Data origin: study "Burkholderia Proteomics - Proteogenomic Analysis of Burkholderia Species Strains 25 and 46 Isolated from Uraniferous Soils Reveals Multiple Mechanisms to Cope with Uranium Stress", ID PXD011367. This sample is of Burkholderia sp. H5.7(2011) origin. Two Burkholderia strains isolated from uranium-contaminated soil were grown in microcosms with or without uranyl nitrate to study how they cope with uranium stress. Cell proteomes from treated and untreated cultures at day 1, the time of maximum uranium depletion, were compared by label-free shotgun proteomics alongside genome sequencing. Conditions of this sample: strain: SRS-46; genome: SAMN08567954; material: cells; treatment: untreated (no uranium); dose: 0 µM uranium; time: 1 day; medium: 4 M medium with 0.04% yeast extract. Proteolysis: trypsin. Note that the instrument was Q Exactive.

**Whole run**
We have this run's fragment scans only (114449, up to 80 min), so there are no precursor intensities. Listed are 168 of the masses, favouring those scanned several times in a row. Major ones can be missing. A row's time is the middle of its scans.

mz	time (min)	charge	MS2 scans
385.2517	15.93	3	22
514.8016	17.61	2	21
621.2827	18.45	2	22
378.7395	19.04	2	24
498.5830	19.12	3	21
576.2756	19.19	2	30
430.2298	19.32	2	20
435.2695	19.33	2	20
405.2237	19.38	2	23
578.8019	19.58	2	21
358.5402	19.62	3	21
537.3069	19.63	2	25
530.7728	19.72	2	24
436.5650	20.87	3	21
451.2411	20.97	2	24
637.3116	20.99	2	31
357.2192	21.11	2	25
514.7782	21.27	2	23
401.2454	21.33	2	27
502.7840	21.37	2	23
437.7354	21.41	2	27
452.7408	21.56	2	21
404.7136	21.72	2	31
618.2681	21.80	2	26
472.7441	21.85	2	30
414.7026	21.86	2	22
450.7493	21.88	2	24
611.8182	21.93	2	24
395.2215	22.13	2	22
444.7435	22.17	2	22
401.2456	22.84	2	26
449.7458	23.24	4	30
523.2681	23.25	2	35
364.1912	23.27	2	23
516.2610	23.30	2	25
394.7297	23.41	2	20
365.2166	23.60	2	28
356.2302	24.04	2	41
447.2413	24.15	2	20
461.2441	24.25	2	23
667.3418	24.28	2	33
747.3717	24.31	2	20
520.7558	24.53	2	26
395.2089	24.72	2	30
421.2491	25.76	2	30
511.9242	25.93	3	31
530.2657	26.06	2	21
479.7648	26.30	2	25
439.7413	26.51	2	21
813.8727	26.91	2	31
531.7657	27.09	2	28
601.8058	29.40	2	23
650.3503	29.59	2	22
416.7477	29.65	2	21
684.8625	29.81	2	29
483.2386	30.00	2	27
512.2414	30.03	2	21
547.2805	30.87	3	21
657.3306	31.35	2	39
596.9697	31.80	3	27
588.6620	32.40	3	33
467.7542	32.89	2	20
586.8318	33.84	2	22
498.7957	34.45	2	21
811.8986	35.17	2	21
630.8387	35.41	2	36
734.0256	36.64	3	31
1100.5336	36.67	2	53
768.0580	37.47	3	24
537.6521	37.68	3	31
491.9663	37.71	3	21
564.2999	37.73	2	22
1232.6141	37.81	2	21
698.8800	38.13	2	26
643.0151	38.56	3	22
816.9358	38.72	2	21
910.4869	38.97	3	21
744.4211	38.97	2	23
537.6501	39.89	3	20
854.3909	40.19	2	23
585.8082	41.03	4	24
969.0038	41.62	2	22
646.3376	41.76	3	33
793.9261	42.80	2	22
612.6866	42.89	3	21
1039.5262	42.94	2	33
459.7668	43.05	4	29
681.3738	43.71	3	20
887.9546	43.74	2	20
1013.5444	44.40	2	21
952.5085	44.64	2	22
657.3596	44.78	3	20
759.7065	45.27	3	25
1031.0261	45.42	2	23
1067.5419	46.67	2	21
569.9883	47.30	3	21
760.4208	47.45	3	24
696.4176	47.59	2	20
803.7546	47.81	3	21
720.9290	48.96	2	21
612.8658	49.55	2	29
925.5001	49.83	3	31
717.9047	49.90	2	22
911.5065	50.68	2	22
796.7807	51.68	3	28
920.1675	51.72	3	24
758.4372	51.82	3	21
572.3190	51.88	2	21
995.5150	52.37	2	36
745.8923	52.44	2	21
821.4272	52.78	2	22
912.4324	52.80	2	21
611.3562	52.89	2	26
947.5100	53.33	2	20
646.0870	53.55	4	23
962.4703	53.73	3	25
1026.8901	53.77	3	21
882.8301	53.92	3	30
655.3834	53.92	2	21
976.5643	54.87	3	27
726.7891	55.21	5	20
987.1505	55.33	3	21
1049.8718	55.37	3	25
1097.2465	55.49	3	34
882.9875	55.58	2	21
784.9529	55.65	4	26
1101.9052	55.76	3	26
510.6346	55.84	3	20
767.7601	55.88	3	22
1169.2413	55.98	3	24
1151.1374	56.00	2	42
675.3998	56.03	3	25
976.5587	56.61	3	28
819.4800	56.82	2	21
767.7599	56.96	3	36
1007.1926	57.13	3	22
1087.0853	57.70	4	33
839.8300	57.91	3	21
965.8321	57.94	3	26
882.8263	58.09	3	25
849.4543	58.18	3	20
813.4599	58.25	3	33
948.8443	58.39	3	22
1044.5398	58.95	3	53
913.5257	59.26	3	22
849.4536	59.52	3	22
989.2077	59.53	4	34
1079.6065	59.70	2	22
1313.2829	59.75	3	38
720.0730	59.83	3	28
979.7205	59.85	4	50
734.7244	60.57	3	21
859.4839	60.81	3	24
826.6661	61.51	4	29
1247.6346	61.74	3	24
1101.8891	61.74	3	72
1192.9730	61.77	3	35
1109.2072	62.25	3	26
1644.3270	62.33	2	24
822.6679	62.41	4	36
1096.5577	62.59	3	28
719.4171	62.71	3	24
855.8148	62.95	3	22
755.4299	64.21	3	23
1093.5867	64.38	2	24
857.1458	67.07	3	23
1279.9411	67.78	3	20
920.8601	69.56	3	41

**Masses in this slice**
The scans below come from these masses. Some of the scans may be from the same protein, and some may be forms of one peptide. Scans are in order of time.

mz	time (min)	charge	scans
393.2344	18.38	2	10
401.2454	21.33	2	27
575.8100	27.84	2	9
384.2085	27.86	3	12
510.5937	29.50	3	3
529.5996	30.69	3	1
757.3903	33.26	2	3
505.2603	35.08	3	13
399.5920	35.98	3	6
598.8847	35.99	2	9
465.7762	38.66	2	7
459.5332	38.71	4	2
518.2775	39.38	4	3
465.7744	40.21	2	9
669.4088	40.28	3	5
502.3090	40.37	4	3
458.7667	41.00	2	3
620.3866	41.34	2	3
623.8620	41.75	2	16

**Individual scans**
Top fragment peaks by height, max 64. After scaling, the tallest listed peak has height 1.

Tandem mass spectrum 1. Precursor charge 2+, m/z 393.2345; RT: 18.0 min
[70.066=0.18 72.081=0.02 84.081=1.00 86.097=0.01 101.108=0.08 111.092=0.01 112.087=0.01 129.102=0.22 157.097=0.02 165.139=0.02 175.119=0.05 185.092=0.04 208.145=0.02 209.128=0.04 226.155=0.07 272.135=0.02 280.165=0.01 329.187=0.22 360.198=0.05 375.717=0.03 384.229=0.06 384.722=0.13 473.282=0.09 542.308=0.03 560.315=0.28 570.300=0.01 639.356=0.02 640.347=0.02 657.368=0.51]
Assignments:
175.119: y1 +R
360.198: y3 +AN
473.282: y4 +L
560.315: y5 +S
657.368: y6 +P
329.187: y6++
226.155: b2 +KP
272.135: y2-NH3
542.308: y5-H2O
639.356: y6-H2O
640.347: y6-NH3
208.145: b2-H2O
209.128: b2-NH3
101.108: a1
384.229: precursor-H2O++
384.722: precursor-NH3++
157.097: internal-PS-CO
185.092: internal-PS
70.066: imm P
84.081: imm K-NH3
86.097: imm L/I
112.087: imm R-NH3
Peptide: KPSLANR [99%]

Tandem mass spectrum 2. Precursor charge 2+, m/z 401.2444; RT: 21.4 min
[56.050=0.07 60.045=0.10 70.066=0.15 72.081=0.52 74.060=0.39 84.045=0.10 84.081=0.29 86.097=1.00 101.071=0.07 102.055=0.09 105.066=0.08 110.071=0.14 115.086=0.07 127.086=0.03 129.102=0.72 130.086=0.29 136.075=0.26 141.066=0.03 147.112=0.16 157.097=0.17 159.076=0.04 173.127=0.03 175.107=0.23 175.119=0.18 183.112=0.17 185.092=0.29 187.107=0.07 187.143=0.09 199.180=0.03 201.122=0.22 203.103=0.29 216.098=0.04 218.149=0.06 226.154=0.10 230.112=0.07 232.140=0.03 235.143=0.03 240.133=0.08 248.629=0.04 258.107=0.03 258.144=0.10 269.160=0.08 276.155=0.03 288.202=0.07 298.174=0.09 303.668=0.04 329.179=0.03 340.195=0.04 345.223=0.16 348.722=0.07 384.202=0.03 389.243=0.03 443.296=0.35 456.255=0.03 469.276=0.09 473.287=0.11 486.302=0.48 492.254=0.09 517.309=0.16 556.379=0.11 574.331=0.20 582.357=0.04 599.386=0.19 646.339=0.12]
Assignments:
147.112: y1 +K
218.149: y2 +A
486.302: y4 +PK[+43.0058]
599.386: y5 +L
203.103: b2 +TT
129.102: y1-H2O
130.086: y1-NH3
201.122: y2-NH3
469.276: y4-NH3
235.143: y4-NH3++
582.357: y5-NH3
185.092: b2-H2O
298.174: b3-H2O
74.060: a1
175.107: a2
269.160: internal-PK[+43.0058]
340.195: internal-PK[+43.0058]A
70.066: imm P
84.081: imm K-NH3
86.097: imm L/I
Peptide: TTLPK[+43.0058]AK [90%]

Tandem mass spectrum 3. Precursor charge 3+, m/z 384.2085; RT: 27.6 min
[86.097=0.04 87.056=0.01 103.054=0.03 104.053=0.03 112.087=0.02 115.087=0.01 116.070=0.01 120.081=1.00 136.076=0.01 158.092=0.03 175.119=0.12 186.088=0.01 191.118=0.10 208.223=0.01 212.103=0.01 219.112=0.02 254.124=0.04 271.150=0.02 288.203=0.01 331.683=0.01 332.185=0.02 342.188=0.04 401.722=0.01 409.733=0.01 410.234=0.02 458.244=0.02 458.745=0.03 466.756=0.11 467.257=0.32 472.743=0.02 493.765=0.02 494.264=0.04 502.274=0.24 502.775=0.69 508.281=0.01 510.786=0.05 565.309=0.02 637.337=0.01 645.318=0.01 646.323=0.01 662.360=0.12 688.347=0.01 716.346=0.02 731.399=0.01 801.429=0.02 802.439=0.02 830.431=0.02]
Assignments:
175.119: y1 +R
288.203: y2 +L
565.309: y5 +GGY
662.360: y6 +P
331.683: y6++
409.733: y7++ +R
466.756: y8++ +N
502.274: y9++ +A
219.112: b2 +FA
158.092: y1-NH3
801.429: y7-NH3
458.244: y8-NH3++
493.765: y9-NH3++
191.118: a2
186.088: internal-AN
212.103: internal-PGG
271.150: internal-NR
342.188: internal-ANR
86.097: imm L/I
87.056: imm N
112.087: imm R-NH3
120.081: imm F
136.076: imm Y
Peptide: FANRPGGYLR [99%]

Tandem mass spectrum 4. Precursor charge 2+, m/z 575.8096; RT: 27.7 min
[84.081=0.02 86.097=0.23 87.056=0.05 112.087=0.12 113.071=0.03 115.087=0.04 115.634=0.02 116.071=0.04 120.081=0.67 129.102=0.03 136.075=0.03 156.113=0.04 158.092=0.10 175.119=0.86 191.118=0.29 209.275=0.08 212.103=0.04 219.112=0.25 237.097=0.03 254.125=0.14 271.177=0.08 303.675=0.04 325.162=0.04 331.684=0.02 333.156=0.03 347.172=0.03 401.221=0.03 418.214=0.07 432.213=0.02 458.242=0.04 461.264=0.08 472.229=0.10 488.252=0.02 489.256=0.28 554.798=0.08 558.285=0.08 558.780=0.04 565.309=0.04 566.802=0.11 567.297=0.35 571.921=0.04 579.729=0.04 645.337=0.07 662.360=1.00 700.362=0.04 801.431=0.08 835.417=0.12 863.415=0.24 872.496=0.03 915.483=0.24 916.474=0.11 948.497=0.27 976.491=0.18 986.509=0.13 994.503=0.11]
Same neutral mass as scan 3, in a different charge state and at about the same time. Recurring here: that scan's b2, y1, y5, y6 and y6++.
Assignments:
175.119: y1 +R
565.309: y5
662.360: y6 +P
331.684: y6++
219.112: b2 +FA
333.156: b3 +N
489.256: b4 +R
863.415: b8
432.213: b8++
976.491: b9 +L
158.092: y1-NH3
271.177: y2-NH3
645.337: y6-NH3
801.431: y7-NH3
401.221: y7-NH3++
915.483: y8-NH3
458.242: y8-NH3++
986.509: y9-NH3
472.229: b4-NH3
191.118: a2
461.264: a4
835.417: a8
566.802: precursor-H2O++
567.297: precursor-NH3++
212.103: internal-PGG
488.252: internal-PGGYL
86.097: imm L/I
87.056: imm N
112.087: imm R-NH3
120.081: imm F
136.075: imm Y
Peptide: FANRPGGYLR [99%]

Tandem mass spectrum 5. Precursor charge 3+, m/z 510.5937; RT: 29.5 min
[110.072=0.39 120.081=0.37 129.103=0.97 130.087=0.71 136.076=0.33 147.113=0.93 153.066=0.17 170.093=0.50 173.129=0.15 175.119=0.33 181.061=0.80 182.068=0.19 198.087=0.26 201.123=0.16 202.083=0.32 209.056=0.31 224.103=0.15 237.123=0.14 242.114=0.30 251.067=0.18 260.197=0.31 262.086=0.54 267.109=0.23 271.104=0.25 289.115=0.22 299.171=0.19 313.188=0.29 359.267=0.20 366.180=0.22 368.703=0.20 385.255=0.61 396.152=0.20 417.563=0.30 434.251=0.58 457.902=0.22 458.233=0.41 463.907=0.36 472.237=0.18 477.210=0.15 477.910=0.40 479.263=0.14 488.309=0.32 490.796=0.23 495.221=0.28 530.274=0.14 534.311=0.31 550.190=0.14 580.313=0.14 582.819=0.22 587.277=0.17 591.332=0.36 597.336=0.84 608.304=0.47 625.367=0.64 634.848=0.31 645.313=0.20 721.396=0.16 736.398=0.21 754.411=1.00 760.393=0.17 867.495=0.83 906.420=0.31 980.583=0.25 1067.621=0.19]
Assignments:
147.113: y1 +K
260.197: y2 +I
359.267: y3 +V
488.309: y4 +E
625.367: y5 +H
313.188: y5++
754.411: y6 +E
867.495: y7 +I
434.251: y7++
980.583: y8 +L
490.796: y8++
1067.621: y9 +S
534.311: y9++
591.332: y10++ +N
634.848: y11++ +S
262.086: b2 +NM[+15.9949]
550.190: b5 +SNS
129.103: y1-H2O
130.087: y1-NH3
736.398: y6-H2O
368.703: y6-H2O++
582.819: y10-NH3++
198.087: b2-CH4SO
173.129: internal-SL-CO
201.123: internal-SL
202.083: internal-SN
267.109: internal-EH
271.104: internal-SNS-H2O
289.115: internal-SNS
366.180: internal-HEV
396.152: internal-EHE
479.263: internal-HEVI
495.221: internal-EHEV
110.072: imm H
Peptide: NM[+15.9949]SNSLIEHEVIK [99%]

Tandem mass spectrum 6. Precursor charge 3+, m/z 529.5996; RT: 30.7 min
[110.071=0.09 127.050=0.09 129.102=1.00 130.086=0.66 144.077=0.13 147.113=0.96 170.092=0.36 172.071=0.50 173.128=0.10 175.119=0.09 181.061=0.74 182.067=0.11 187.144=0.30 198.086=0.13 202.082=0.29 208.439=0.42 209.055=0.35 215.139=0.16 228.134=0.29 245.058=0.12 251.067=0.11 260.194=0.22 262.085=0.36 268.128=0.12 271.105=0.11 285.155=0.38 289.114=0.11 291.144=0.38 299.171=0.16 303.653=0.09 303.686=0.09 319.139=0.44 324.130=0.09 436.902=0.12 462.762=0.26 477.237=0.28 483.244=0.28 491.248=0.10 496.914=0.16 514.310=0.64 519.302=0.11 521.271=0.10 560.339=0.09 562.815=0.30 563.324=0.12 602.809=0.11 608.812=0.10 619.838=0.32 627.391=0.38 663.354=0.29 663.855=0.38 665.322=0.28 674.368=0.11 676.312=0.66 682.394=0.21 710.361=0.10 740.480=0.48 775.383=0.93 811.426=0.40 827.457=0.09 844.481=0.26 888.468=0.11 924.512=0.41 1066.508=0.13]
Assignments:
147.113: y1 +K
260.194: y2 +I
682.394: y5 +H[+57.0215]EV
811.426: y6 +E
924.512: y7 +I
462.762: y7++
519.302: y8++ +L
562.815: y9++ +S
619.838: y10++ +N
663.354: y11++ +S
262.085: b2 +NM[+15.9949]
129.102: y1-H2O
130.086: y1-NH3
198.086: b2-CH4SO
245.058: b2-NH3
271.105: internal-SNS-H2O
289.114: internal-SNS
110.071: imm H
663.855: y11++ 13C
Peptide: NM[+15.9949]SNSLIEH[+57.0215]EVIK [50%]; else NM[+15.9949]SNSLIEHE[+57.0215]VIK [25%]
These differ only in where the modification sits.

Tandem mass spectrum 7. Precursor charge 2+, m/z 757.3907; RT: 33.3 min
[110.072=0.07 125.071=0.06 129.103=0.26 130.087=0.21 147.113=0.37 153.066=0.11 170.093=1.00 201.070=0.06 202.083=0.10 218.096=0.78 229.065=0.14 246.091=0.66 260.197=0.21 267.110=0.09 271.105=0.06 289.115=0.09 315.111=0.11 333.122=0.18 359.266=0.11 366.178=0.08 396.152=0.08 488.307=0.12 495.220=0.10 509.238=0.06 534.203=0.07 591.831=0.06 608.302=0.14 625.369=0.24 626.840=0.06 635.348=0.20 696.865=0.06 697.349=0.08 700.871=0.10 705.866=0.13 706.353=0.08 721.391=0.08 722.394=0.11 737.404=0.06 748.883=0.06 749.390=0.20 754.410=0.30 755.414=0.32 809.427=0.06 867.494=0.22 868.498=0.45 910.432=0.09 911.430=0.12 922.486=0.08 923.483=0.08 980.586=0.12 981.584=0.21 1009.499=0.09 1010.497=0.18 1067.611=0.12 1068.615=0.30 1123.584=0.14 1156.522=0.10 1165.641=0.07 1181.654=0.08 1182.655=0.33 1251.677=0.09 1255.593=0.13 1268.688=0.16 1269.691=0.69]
Against scan 5, the neutral mass is about 15.99 Da lighter. Recurring here: scan 5's y2, y3, y4, y5, y6, y7, y8 and y9. Moved by the same mass: that scan's b2 to 246.091, b5 to 534.203.
Assignments:
147.113: y1 +K
260.197: y2 +I
359.266: y3 +V
488.307: y4 +E
625.369: y5 +H
754.410: y6 +E
867.494: y7 +I
980.586: y8 +L
1067.611: y9 +S
1181.654: y10 +N
1268.688: y11 +S
246.091: b2 +NM
333.122: b3 +S
534.203: b5 +NS
129.103: y1-H2O
130.087: y1-NH3
229.065: b2-NH3
315.111: b3-H2O
218.096: a2
271.105: internal-SNS-H2O
289.115: internal-SNS
366.178: internal-HEV
396.152: internal-EHE
495.220: internal-EHEV
509.238: internal-IEHE
110.072: imm H
Peptide: NMSNSLIEHEVIK [99%]

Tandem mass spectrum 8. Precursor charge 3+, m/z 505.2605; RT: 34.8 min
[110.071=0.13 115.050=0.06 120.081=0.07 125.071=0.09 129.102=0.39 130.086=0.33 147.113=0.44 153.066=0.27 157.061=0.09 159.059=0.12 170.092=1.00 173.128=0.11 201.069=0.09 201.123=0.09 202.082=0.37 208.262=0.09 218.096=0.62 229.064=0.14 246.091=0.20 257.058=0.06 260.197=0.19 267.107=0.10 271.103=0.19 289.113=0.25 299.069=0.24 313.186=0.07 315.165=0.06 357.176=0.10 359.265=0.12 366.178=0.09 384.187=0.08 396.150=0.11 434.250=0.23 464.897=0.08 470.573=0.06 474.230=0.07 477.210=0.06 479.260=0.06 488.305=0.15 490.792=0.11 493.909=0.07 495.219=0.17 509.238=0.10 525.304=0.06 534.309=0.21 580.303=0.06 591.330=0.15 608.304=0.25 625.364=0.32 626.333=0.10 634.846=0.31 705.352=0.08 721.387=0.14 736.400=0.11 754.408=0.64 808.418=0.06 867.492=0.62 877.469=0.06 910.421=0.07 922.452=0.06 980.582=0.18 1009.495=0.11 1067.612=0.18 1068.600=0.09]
The same neutral mass as scan 7, at another charge, but 2 min later. The peaks in common include that scan's y2, y3, y4, y5, y6, y7, y8 and y9.
Assignments:
147.113: y1 +K
260.197: y2 +I
359.265: y3 +V
488.305: y4 +E
625.364: y5 +H
313.186: y5++
754.408: y6 +E
867.492: y7 +I
434.250: y7++
980.582: y8 +L
490.792: y8++
1067.612: y9 +S
534.309: y9++
591.330: y10++ +N
634.846: y11++ +S
246.091: b2 +NM
129.102: y1-H2O
130.086: y1-NH3
736.400: y6-H2O
525.304: y9-H2O++
626.333: y11-NH3++
229.064: b2-NH3
218.096: a2
173.128: internal-SL-CO
201.123: internal-SL
202.082: internal-SN
267.107: internal-EH
271.103: internal-SNS-H2O
289.113: internal-SNS
315.165: internal-NSL
366.178: internal-HEV
396.150: internal-EHE
479.260: internal-HEVI
495.219: internal-EHEV
509.238: internal-IEHE
110.071: imm H
Peptide: NMSNSLIEHEVIK [99%]

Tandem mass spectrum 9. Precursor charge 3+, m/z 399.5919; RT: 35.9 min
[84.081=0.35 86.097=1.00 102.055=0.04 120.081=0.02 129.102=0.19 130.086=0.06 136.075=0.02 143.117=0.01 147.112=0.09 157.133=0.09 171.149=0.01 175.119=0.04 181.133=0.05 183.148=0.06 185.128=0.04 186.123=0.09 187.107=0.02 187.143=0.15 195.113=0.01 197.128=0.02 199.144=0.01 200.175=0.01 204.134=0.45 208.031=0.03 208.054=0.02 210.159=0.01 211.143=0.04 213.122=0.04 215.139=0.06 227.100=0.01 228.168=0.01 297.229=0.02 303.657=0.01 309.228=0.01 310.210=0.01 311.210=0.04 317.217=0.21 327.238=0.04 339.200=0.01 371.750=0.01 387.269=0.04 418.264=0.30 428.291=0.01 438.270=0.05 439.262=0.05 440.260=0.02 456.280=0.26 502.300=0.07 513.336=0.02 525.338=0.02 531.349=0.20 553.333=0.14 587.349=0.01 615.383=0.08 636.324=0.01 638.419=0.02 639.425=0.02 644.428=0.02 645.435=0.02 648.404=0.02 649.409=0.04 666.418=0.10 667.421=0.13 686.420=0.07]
Assignments:
147.112: y1 +K
204.134: y2 +G
317.217: y3 +L
418.264: y4 +T
531.349: y5 +I
644.428: y6 +L
228.168: b2 +KV
327.238: b3 +V
456.280: b4 +E
553.333: b5 +P
666.418: b6 +L
129.102: y1-H2O
130.086: y1-NH3
186.123: y2-H2O
187.107: y2-NH3
513.336: y5-H2O
210.159: b2-H2O
211.143: b2-NH3
309.228: b3-H2O
310.210: b3-NH3
438.270: b4-H2O
648.404: b6-H2O
200.175: a2
525.338: a5
638.419: a6
171.149: internal-VV-CO
187.143: internal-IT-CO
197.128: internal-IT-H2O
199.144: internal-VV
215.139: internal-IT
227.100: internal-EP
84.081: imm K-NH3
86.097: imm L/I
102.055: imm E
Peptide: KVVEPLITLGK [99%]

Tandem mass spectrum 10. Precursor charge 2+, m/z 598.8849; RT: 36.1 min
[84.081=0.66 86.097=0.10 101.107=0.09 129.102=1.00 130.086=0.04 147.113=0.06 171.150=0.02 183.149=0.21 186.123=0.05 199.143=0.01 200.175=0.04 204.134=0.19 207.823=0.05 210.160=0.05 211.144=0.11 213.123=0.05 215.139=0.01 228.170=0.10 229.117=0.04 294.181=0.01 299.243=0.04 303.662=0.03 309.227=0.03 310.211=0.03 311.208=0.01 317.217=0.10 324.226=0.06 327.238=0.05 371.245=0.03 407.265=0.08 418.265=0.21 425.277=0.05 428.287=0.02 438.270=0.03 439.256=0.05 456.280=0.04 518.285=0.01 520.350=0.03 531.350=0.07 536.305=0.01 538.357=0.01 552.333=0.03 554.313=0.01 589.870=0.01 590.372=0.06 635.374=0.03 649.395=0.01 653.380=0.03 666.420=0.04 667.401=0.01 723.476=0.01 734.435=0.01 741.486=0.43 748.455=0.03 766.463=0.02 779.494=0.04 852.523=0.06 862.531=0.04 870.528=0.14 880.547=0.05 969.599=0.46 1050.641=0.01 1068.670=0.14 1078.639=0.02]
Same neutral mass as scan 9, in a different charge state and at about the same time. Recurring here: scan 9's b3, b4, b6, y1, y2, y3, y4 and y5.
Assignments:
147.113: y1 +K
204.134: y2 +G
317.217: y3 +L
418.265: y4 +T
531.350: y5 +I
741.486: y7 +PL
371.245: y7++
870.528: y8 +E
969.599: y9 +V
1068.670: y10 +V
228.170: b2 +KV
327.238: b3 +V
456.280: b4 +E
666.420: b6 +PL
779.494: b7 +I
880.547: b8 +T
1050.641: b10 +LG
129.102: y1-H2O
130.086: y1-NH3
186.123: y2-H2O
723.476: y7-H2O
852.523: y8-H2O
210.160: b2-H2O
211.144: b2-NH3
309.227: b3-H2O
310.211: b3-NH3
438.270: b4-H2O
439.256: b4-NH3
536.305: b5-NH3
649.395: b6-NH3
862.531: b8-H2O
101.107: a1
200.175: a2
299.243: a3
428.287: a4
589.870: precursor-H2O++
590.372: precursor-NH3++
171.150: internal-VV-CO
199.143: internal-VV
215.139: internal-IT
229.117: internal-VE
324.226: internal-PLI
425.277: internal-PLIT
538.357: internal-PLITL
84.081: imm K-NH3
86.097: imm L/I
Peptide: KVVEPLITLGK [99%]

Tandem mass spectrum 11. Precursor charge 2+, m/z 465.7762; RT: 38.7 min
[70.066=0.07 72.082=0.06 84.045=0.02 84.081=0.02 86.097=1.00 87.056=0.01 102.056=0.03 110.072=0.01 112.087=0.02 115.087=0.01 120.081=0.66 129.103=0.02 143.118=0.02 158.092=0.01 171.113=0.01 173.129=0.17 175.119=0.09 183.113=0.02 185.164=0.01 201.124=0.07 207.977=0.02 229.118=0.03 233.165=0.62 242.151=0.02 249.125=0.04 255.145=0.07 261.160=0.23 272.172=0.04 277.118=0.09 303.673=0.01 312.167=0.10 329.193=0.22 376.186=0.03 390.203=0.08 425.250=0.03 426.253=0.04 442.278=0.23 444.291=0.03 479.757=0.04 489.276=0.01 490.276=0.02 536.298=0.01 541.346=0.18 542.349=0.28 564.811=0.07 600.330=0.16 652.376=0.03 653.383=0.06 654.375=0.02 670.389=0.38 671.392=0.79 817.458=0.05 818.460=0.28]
Assignments: no ion series assigned
Peptide: none found

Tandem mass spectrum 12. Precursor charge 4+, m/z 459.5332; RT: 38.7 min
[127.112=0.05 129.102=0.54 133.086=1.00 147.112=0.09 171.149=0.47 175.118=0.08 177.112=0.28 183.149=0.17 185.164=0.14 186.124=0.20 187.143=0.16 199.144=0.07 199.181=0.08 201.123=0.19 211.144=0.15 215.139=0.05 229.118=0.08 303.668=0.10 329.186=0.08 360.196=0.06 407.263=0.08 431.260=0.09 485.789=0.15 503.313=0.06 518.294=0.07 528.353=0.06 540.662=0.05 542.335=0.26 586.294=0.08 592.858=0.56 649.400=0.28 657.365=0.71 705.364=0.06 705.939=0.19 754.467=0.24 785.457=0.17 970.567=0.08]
Relative to scan 1, this peptide measures about 1049.65 Da heavier. Recurring here: that scan's y1, y3, y6 and y6++.
Assignments:
175.118: y1 +R
360.196: y3 +AN
657.365: y6 +PSL
329.186: y6++
785.457: y7 +K
970.567: y9 +GK
485.789: y9++
542.335: y10++ +L
592.858: y11++ +T
649.400: y12++ +I
705.939: y13++ +L
754.467: y14++ +P
503.313: y14+++
199.144: b2 +VV
171.149: a2
183.149: internal-PL-CO
186.124: internal-GK
187.143: internal-IT-CO
201.123: internal-SL
211.144: internal-PL
215.139: internal-IT
229.118: internal-VE
Peptide: VVEPLITLGKKPSLANR [99%]

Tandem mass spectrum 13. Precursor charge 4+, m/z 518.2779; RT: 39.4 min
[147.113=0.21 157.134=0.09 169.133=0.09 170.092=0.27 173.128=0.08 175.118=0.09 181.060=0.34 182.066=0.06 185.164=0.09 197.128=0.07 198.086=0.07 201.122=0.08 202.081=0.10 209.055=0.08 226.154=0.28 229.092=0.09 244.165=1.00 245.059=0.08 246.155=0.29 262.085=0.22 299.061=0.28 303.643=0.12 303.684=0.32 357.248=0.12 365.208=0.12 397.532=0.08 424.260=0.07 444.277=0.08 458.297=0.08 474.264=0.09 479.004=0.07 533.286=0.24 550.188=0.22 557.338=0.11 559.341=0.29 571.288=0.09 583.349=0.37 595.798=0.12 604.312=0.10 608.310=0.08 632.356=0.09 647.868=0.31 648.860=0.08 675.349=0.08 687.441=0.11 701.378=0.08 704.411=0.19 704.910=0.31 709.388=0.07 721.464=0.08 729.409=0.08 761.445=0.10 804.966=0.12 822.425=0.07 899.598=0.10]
Compared with scan 5, this peptide measures about 540.32 Da heavier. Recurring here: scan 5's b2, b5 and y1. Shifted by that mass, divided by the ion's charge: that scan's y3 to 899.598 (y8 here), y5++ to 583.349 (y10++ here), y7++ to 704.411 (y12++ here).
Assignments:
147.113: y1 +K
244.165: y2 +P
357.248: y3 +L
458.297: y4 +T
559.341: y5 +T
687.441: y6 +K
899.598: y8 +VI
583.349: y10++ +HE
647.868: y11++ +E
704.411: y12++ +I
262.085: b2 +NM[+15.9949]
550.188: b5 +SNS
226.154: y2-H2O
198.086: b2-CH4SO
245.059: b2-NH3
444.277: internal-IKTT
704.910: y12++ 13C
Peptide: NM[+15.9949]SNSLIEHEVIKTTLPK [99%]

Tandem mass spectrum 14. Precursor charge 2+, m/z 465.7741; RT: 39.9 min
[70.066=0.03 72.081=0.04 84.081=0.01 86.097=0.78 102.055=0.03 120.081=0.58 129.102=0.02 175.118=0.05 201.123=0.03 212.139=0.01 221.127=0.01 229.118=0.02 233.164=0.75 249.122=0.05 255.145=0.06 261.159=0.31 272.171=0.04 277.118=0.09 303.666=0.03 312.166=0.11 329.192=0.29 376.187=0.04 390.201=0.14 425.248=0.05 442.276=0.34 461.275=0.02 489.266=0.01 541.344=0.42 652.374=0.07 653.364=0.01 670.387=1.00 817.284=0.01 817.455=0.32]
Assignments: no ion series assigned
Peptide: no peptide assigned

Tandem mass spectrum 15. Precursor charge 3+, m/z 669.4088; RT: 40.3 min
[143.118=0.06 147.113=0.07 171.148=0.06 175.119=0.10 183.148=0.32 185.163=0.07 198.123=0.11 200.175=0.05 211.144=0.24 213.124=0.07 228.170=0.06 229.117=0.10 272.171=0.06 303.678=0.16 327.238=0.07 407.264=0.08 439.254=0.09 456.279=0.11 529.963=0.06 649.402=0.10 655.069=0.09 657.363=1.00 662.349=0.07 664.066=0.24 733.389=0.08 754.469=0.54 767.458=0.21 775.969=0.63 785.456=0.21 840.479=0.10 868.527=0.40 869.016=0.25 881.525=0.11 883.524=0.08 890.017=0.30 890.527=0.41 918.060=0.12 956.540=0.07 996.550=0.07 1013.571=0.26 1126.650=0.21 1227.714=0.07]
Against scan 12, the neutral mass is about 171.10 Da heavier. Recurring here: scan 12's y1, y6 and y7.
Assignments:
175.119: y1 +R
657.363: y6
785.456: y7 +K
956.540: y8 +K[+43.0058]
1013.571: y9 +G
1126.650: y10 +L
1227.714: y11 +T
775.969: y14++ +PLI
840.479: y15++ +E
890.017: y16++ +V
228.170: b2 +KV
327.238: b3 +V
456.279: b4 +E
767.458: b14++
996.550: y9-NH3
881.525: y16-NH3++
211.144: b2-NH3
439.254: b4-NH3
649.402: b6-NH3
200.175: a2
229.117: internal-VE
890.527: y16++ 13C
Peptide: KVVEPLITLGK[+43.0058]KPSLANR [85%]

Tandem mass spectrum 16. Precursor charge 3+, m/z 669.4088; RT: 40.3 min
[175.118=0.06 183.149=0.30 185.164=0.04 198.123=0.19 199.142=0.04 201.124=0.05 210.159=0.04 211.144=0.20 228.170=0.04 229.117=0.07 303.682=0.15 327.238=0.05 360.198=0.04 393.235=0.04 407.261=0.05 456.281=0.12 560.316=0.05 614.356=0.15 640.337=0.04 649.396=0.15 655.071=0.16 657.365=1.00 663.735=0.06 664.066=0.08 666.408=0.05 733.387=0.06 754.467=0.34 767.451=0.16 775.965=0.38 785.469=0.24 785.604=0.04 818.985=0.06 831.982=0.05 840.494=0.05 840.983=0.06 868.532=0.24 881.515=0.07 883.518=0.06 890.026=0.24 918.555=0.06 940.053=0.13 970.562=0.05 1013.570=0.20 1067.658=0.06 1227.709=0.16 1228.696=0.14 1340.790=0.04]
The same precursor as scan 15 and at about the same time. Shared peaks include that scan's y1, y6, y7, y9, y11, y14++, y15++ and y16++.
Assignments:
175.118: y1 +R
360.198: y3 +AN
560.316: y5 +SL
657.365: y6 +P
785.469: y7 +K
393.235: y7++
1013.570: y9 +GK[+43.0058]
1227.709: y11 +TL
614.356: y11++
1340.790: y12 +I
775.965: y14++ +PL
840.494: y15++ +E
890.026: y16++ +V
228.170: b2 +KV
327.238: b3 +V
456.281: b4 +E
666.408: b6 +PL
640.337: y6-NH3
767.451: y7-H2O
831.982: y15-NH3++
881.515: y16-NH3++
210.159: b2-H2O
211.144: b2-NH3
649.396: b6-NH3
663.735: precursor-NH3+++
199.142: internal-VV
201.124: internal-SL
229.117: internal-VE
664.066: precursor-NH3+++ 13C
Peptide: KVVEPLITLGK[+43.0058]KPSLANR [80%]

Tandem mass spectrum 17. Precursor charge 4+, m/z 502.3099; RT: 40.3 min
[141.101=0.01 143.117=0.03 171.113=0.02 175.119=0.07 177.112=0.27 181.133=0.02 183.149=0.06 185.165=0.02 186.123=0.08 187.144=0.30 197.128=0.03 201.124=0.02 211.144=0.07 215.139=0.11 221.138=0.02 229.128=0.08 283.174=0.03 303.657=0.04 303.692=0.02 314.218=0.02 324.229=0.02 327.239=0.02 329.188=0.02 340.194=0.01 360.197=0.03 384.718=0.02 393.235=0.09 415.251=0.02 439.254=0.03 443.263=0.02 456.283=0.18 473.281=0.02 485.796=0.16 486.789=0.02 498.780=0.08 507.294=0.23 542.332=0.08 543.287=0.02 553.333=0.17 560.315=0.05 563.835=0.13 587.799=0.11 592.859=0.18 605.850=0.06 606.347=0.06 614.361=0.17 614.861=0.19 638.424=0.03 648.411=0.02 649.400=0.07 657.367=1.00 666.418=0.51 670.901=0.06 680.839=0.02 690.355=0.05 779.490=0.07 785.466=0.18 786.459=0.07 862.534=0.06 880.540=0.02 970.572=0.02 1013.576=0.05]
The same neutral mass as scan 15, at another charge and at about the same time. Recurring here: that scan's b3, b4, y1, y6, y7 and y9.
Assignments:
175.119: y1 +R
360.197: y3 +AN
473.281: y4 +L
560.315: y5 +S
657.367: y6 +P
329.188: y6++
785.466: y7 +K
393.235: y7++
1013.576: y9 +GK[+43.0058]
507.294: y9++
563.835: y10++ +L
614.361: y11++ +T
670.901: y12++ +I
327.239: b3 +KVV
456.283: b4 +E
553.333: b5 +P
666.418: b6 +L
779.490: b7 +I
880.540: b8 +T
543.287: y5-NH3
384.718: y7-NH3++
498.780: y9-NH3++
605.850: y11-NH3++
211.144: b2-NH3
439.254: b4-NH3
648.411: b6-H2O
649.400: b6-NH3
862.534: b8-H2O
638.424: a6
143.117: internal-LG-CO
171.113: internal-LG
187.144: internal-IT-CO
197.128: internal-IT-H2O
201.124: internal-SL
215.139: internal-IT
229.128: internal-GK[+43.0058]
324.229: internal-PLI
443.263: internal-TLGK[+43.0058]
606.347: y11-NH3++ 13C
614.861: y11++ 13C
Peptide: KVVEPLITLGK[+43.0058]KPSLANR [85%]

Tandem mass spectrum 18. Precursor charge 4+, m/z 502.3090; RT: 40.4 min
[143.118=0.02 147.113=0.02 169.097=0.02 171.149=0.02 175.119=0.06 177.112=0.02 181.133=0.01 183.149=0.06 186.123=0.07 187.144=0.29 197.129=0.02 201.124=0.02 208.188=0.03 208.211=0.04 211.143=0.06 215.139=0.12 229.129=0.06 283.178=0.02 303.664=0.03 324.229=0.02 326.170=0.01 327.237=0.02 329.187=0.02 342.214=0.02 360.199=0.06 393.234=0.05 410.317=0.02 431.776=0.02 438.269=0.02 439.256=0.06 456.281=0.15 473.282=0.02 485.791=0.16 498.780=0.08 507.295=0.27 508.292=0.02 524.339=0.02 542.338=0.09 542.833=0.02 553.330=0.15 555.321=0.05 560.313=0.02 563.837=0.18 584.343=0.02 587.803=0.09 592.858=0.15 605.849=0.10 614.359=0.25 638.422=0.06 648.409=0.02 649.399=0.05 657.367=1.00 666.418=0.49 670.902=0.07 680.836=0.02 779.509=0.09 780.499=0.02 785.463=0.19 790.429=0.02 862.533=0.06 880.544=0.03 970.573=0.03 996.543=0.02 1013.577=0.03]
Same neutral mass as scan 15, at another charge and at about the same time. Recurring here: scan 15's b3, b4, y1, y6, y7 and y9.
Assignments:
175.119: y1 +R
360.199: y3 +AN
473.282: y4 +L
560.313: y5 +S
657.367: y6 +P
329.187: y6++
785.463: y7 +K
393.234: y7++
1013.577: y9 +GK[+43.0058]
507.295: y9++
563.837: y10++ +L
614.359: y11++ +T
670.902: y12++ +I
327.237: b3 +KVV
456.281: b4 +E
553.330: b5 +P
666.418: b6 +L
779.509: b7 +I
880.544: b8 +T
498.780: y9-NH3++
555.321: y10-NH3++
605.849: y11-NH3++
211.143: b2-NH3
438.269: b4-H2O
439.256: b4-NH3
648.409: b6-H2O
862.533: b8-H2O
431.776: b8-H2O++
638.422: a6
187.144: internal-IT-CO
197.129: internal-IT-H2O
201.124: internal-SL
215.139: internal-IT
229.129: internal-GK[+43.0058]
324.229: internal-PLI
326.170: internal-VEP
342.214: internal-LGK[+43.0058]
Peptide: KVVEPLITLGK[+43.0058]KPSLANR [85%]

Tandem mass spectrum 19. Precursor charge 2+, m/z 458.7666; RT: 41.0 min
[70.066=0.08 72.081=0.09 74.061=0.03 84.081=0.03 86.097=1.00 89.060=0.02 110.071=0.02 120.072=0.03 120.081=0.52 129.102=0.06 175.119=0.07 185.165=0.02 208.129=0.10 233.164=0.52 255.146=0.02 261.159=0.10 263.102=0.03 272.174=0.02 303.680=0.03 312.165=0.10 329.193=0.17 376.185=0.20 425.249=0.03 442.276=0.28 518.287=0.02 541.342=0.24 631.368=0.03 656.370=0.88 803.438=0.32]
Assignments:
175.119: y1 +R
272.174: y2 +P
329.193: y3 +G
442.276: y4 +L
541.342: y5 +V
656.370: y6 +D
803.438: y7 +F
261.159: b2 +LF
376.185: b3 +D
255.146: y2-NH3
312.165: y3-NH3
425.249: y4-NH3
233.164: a2
263.102: internal-FD
70.066: imm P
72.081: imm V
86.097: imm L/I
120.081: imm F
Peptide: LFDVLGPR [99%]

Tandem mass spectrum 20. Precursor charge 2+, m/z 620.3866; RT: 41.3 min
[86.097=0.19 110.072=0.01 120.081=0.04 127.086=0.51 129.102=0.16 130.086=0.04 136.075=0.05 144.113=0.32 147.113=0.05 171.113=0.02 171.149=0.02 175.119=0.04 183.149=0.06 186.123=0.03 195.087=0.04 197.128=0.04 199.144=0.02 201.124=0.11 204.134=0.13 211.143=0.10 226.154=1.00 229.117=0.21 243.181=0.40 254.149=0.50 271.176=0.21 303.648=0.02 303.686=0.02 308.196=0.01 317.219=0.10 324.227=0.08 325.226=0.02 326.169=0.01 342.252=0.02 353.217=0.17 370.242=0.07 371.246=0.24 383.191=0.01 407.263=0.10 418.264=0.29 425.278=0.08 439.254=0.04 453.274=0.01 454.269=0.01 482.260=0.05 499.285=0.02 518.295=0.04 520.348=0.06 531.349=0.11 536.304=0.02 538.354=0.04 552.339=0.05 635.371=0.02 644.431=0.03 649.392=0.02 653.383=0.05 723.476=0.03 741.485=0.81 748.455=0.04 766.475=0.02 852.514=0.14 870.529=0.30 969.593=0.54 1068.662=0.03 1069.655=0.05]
Compared with scan 10, this peptide measures about 43.00 Da heavier. The peaks in common include that scan's y3, y4, y5, y7, y7++, y8, y9 and y10. Shifted by that mass: that scan's b2 to 271.176, b3 to 370.242, b4 to 499.285.
Assignments:
147.113: y1 +K
204.134: y2 +G
317.219: y3 +L
418.264: y4 +T
531.349: y5 +I
644.431: y6 +L
741.485: y7 +P
371.246: y7++
870.529: y8 +E
969.593: y9 +V
1068.662: y10 +V
271.176: b2 +K[+43.0058]V
370.242: b3 +V
499.285: b4 +E
129.102: y1-H2O
130.086: y1-NH3
186.123: y2-H2O
723.476: y7-H2O
852.514: y8-H2O
254.149: b2-NH3
353.217: b3-NH3
482.260: b4-NH3
453.274: b8-H2O++
144.113: a1
243.181: a2
342.252: a3
171.113: internal-LG
171.149: internal-VV-CO
183.149: internal-PL-CO
199.144: internal-VV
201.124: internal-VE-CO
211.143: internal-PL
229.117: internal-VE
324.227: internal-PLI
326.169: internal-VEP
425.278: internal-PLIT
439.254: internal-VEPL
86.097: imm L/I
Peptide: K[+43.0058]VVEPLITLGK [90%]

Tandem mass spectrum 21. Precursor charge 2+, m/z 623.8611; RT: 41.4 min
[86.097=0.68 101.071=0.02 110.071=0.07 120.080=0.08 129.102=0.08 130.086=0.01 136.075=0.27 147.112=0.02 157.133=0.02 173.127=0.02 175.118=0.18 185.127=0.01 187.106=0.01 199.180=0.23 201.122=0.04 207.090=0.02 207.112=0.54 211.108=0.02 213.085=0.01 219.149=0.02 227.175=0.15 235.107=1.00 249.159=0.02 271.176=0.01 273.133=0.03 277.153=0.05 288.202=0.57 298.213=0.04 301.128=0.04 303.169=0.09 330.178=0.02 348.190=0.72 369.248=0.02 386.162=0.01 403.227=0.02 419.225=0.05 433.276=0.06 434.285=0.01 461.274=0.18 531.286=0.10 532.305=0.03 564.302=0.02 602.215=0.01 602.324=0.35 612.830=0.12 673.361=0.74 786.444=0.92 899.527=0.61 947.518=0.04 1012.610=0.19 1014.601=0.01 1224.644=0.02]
Assignments: no ion series assigned
Peptide: no reliable match

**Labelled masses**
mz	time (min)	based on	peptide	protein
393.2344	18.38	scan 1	KPSLANR	rplQ
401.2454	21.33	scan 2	TTLPK[+43.0058]AK	rplQ
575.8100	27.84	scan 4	FANRPGGYLR	rplQ
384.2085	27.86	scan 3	FANRPGGYLR	rplQ
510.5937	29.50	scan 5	NM[+15.9949]SNSLIEHEVIK	rplQ
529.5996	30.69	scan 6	NM[+15.9949]SNSLIEH[+57.0215]EVIK (only a guess)	rplQ, if the peptide is right
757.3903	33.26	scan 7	NMSNSLIEHEVIK	rplQ
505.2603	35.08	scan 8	NMSNSLIEHEVIK	rplQ
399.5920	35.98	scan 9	KVVEPLITLGK	rplQ
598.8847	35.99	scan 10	KVVEPLITLGK	rplQ
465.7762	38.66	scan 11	unknown	-
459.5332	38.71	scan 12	VVEPLITLGKKPSLANR	rplQ
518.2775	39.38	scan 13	NM[+15.9949]SNSLIEHEVIKTTLPK	rplQ
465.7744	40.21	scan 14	unknown	-
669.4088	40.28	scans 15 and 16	KVVEPLITLGK[+43.0058]KPSLANR	rplQ
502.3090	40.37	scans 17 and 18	KVVEPLITLGK[+43.0058]KPSLANR	rplQ
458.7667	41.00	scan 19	LFDVLGPR	rplQ
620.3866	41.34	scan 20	K[+43.0058]VVEPLITLGK	rplQ
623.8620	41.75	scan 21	unknown	-

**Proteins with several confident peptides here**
- Scans 1, 2, 3, 4, 5, 7, 8, 9, 10, 12, 13, 15, 17, 18, 19 and 20: 9 peptides of Large ribosomal subunit protein bL17 (rplQ, A0AAQ2BPJ2, Burkholderia cepacia). These scans cover residues 23-42, 46-63 and 79-96 of its 131 residues. Scans 6 and 16 may belong here too.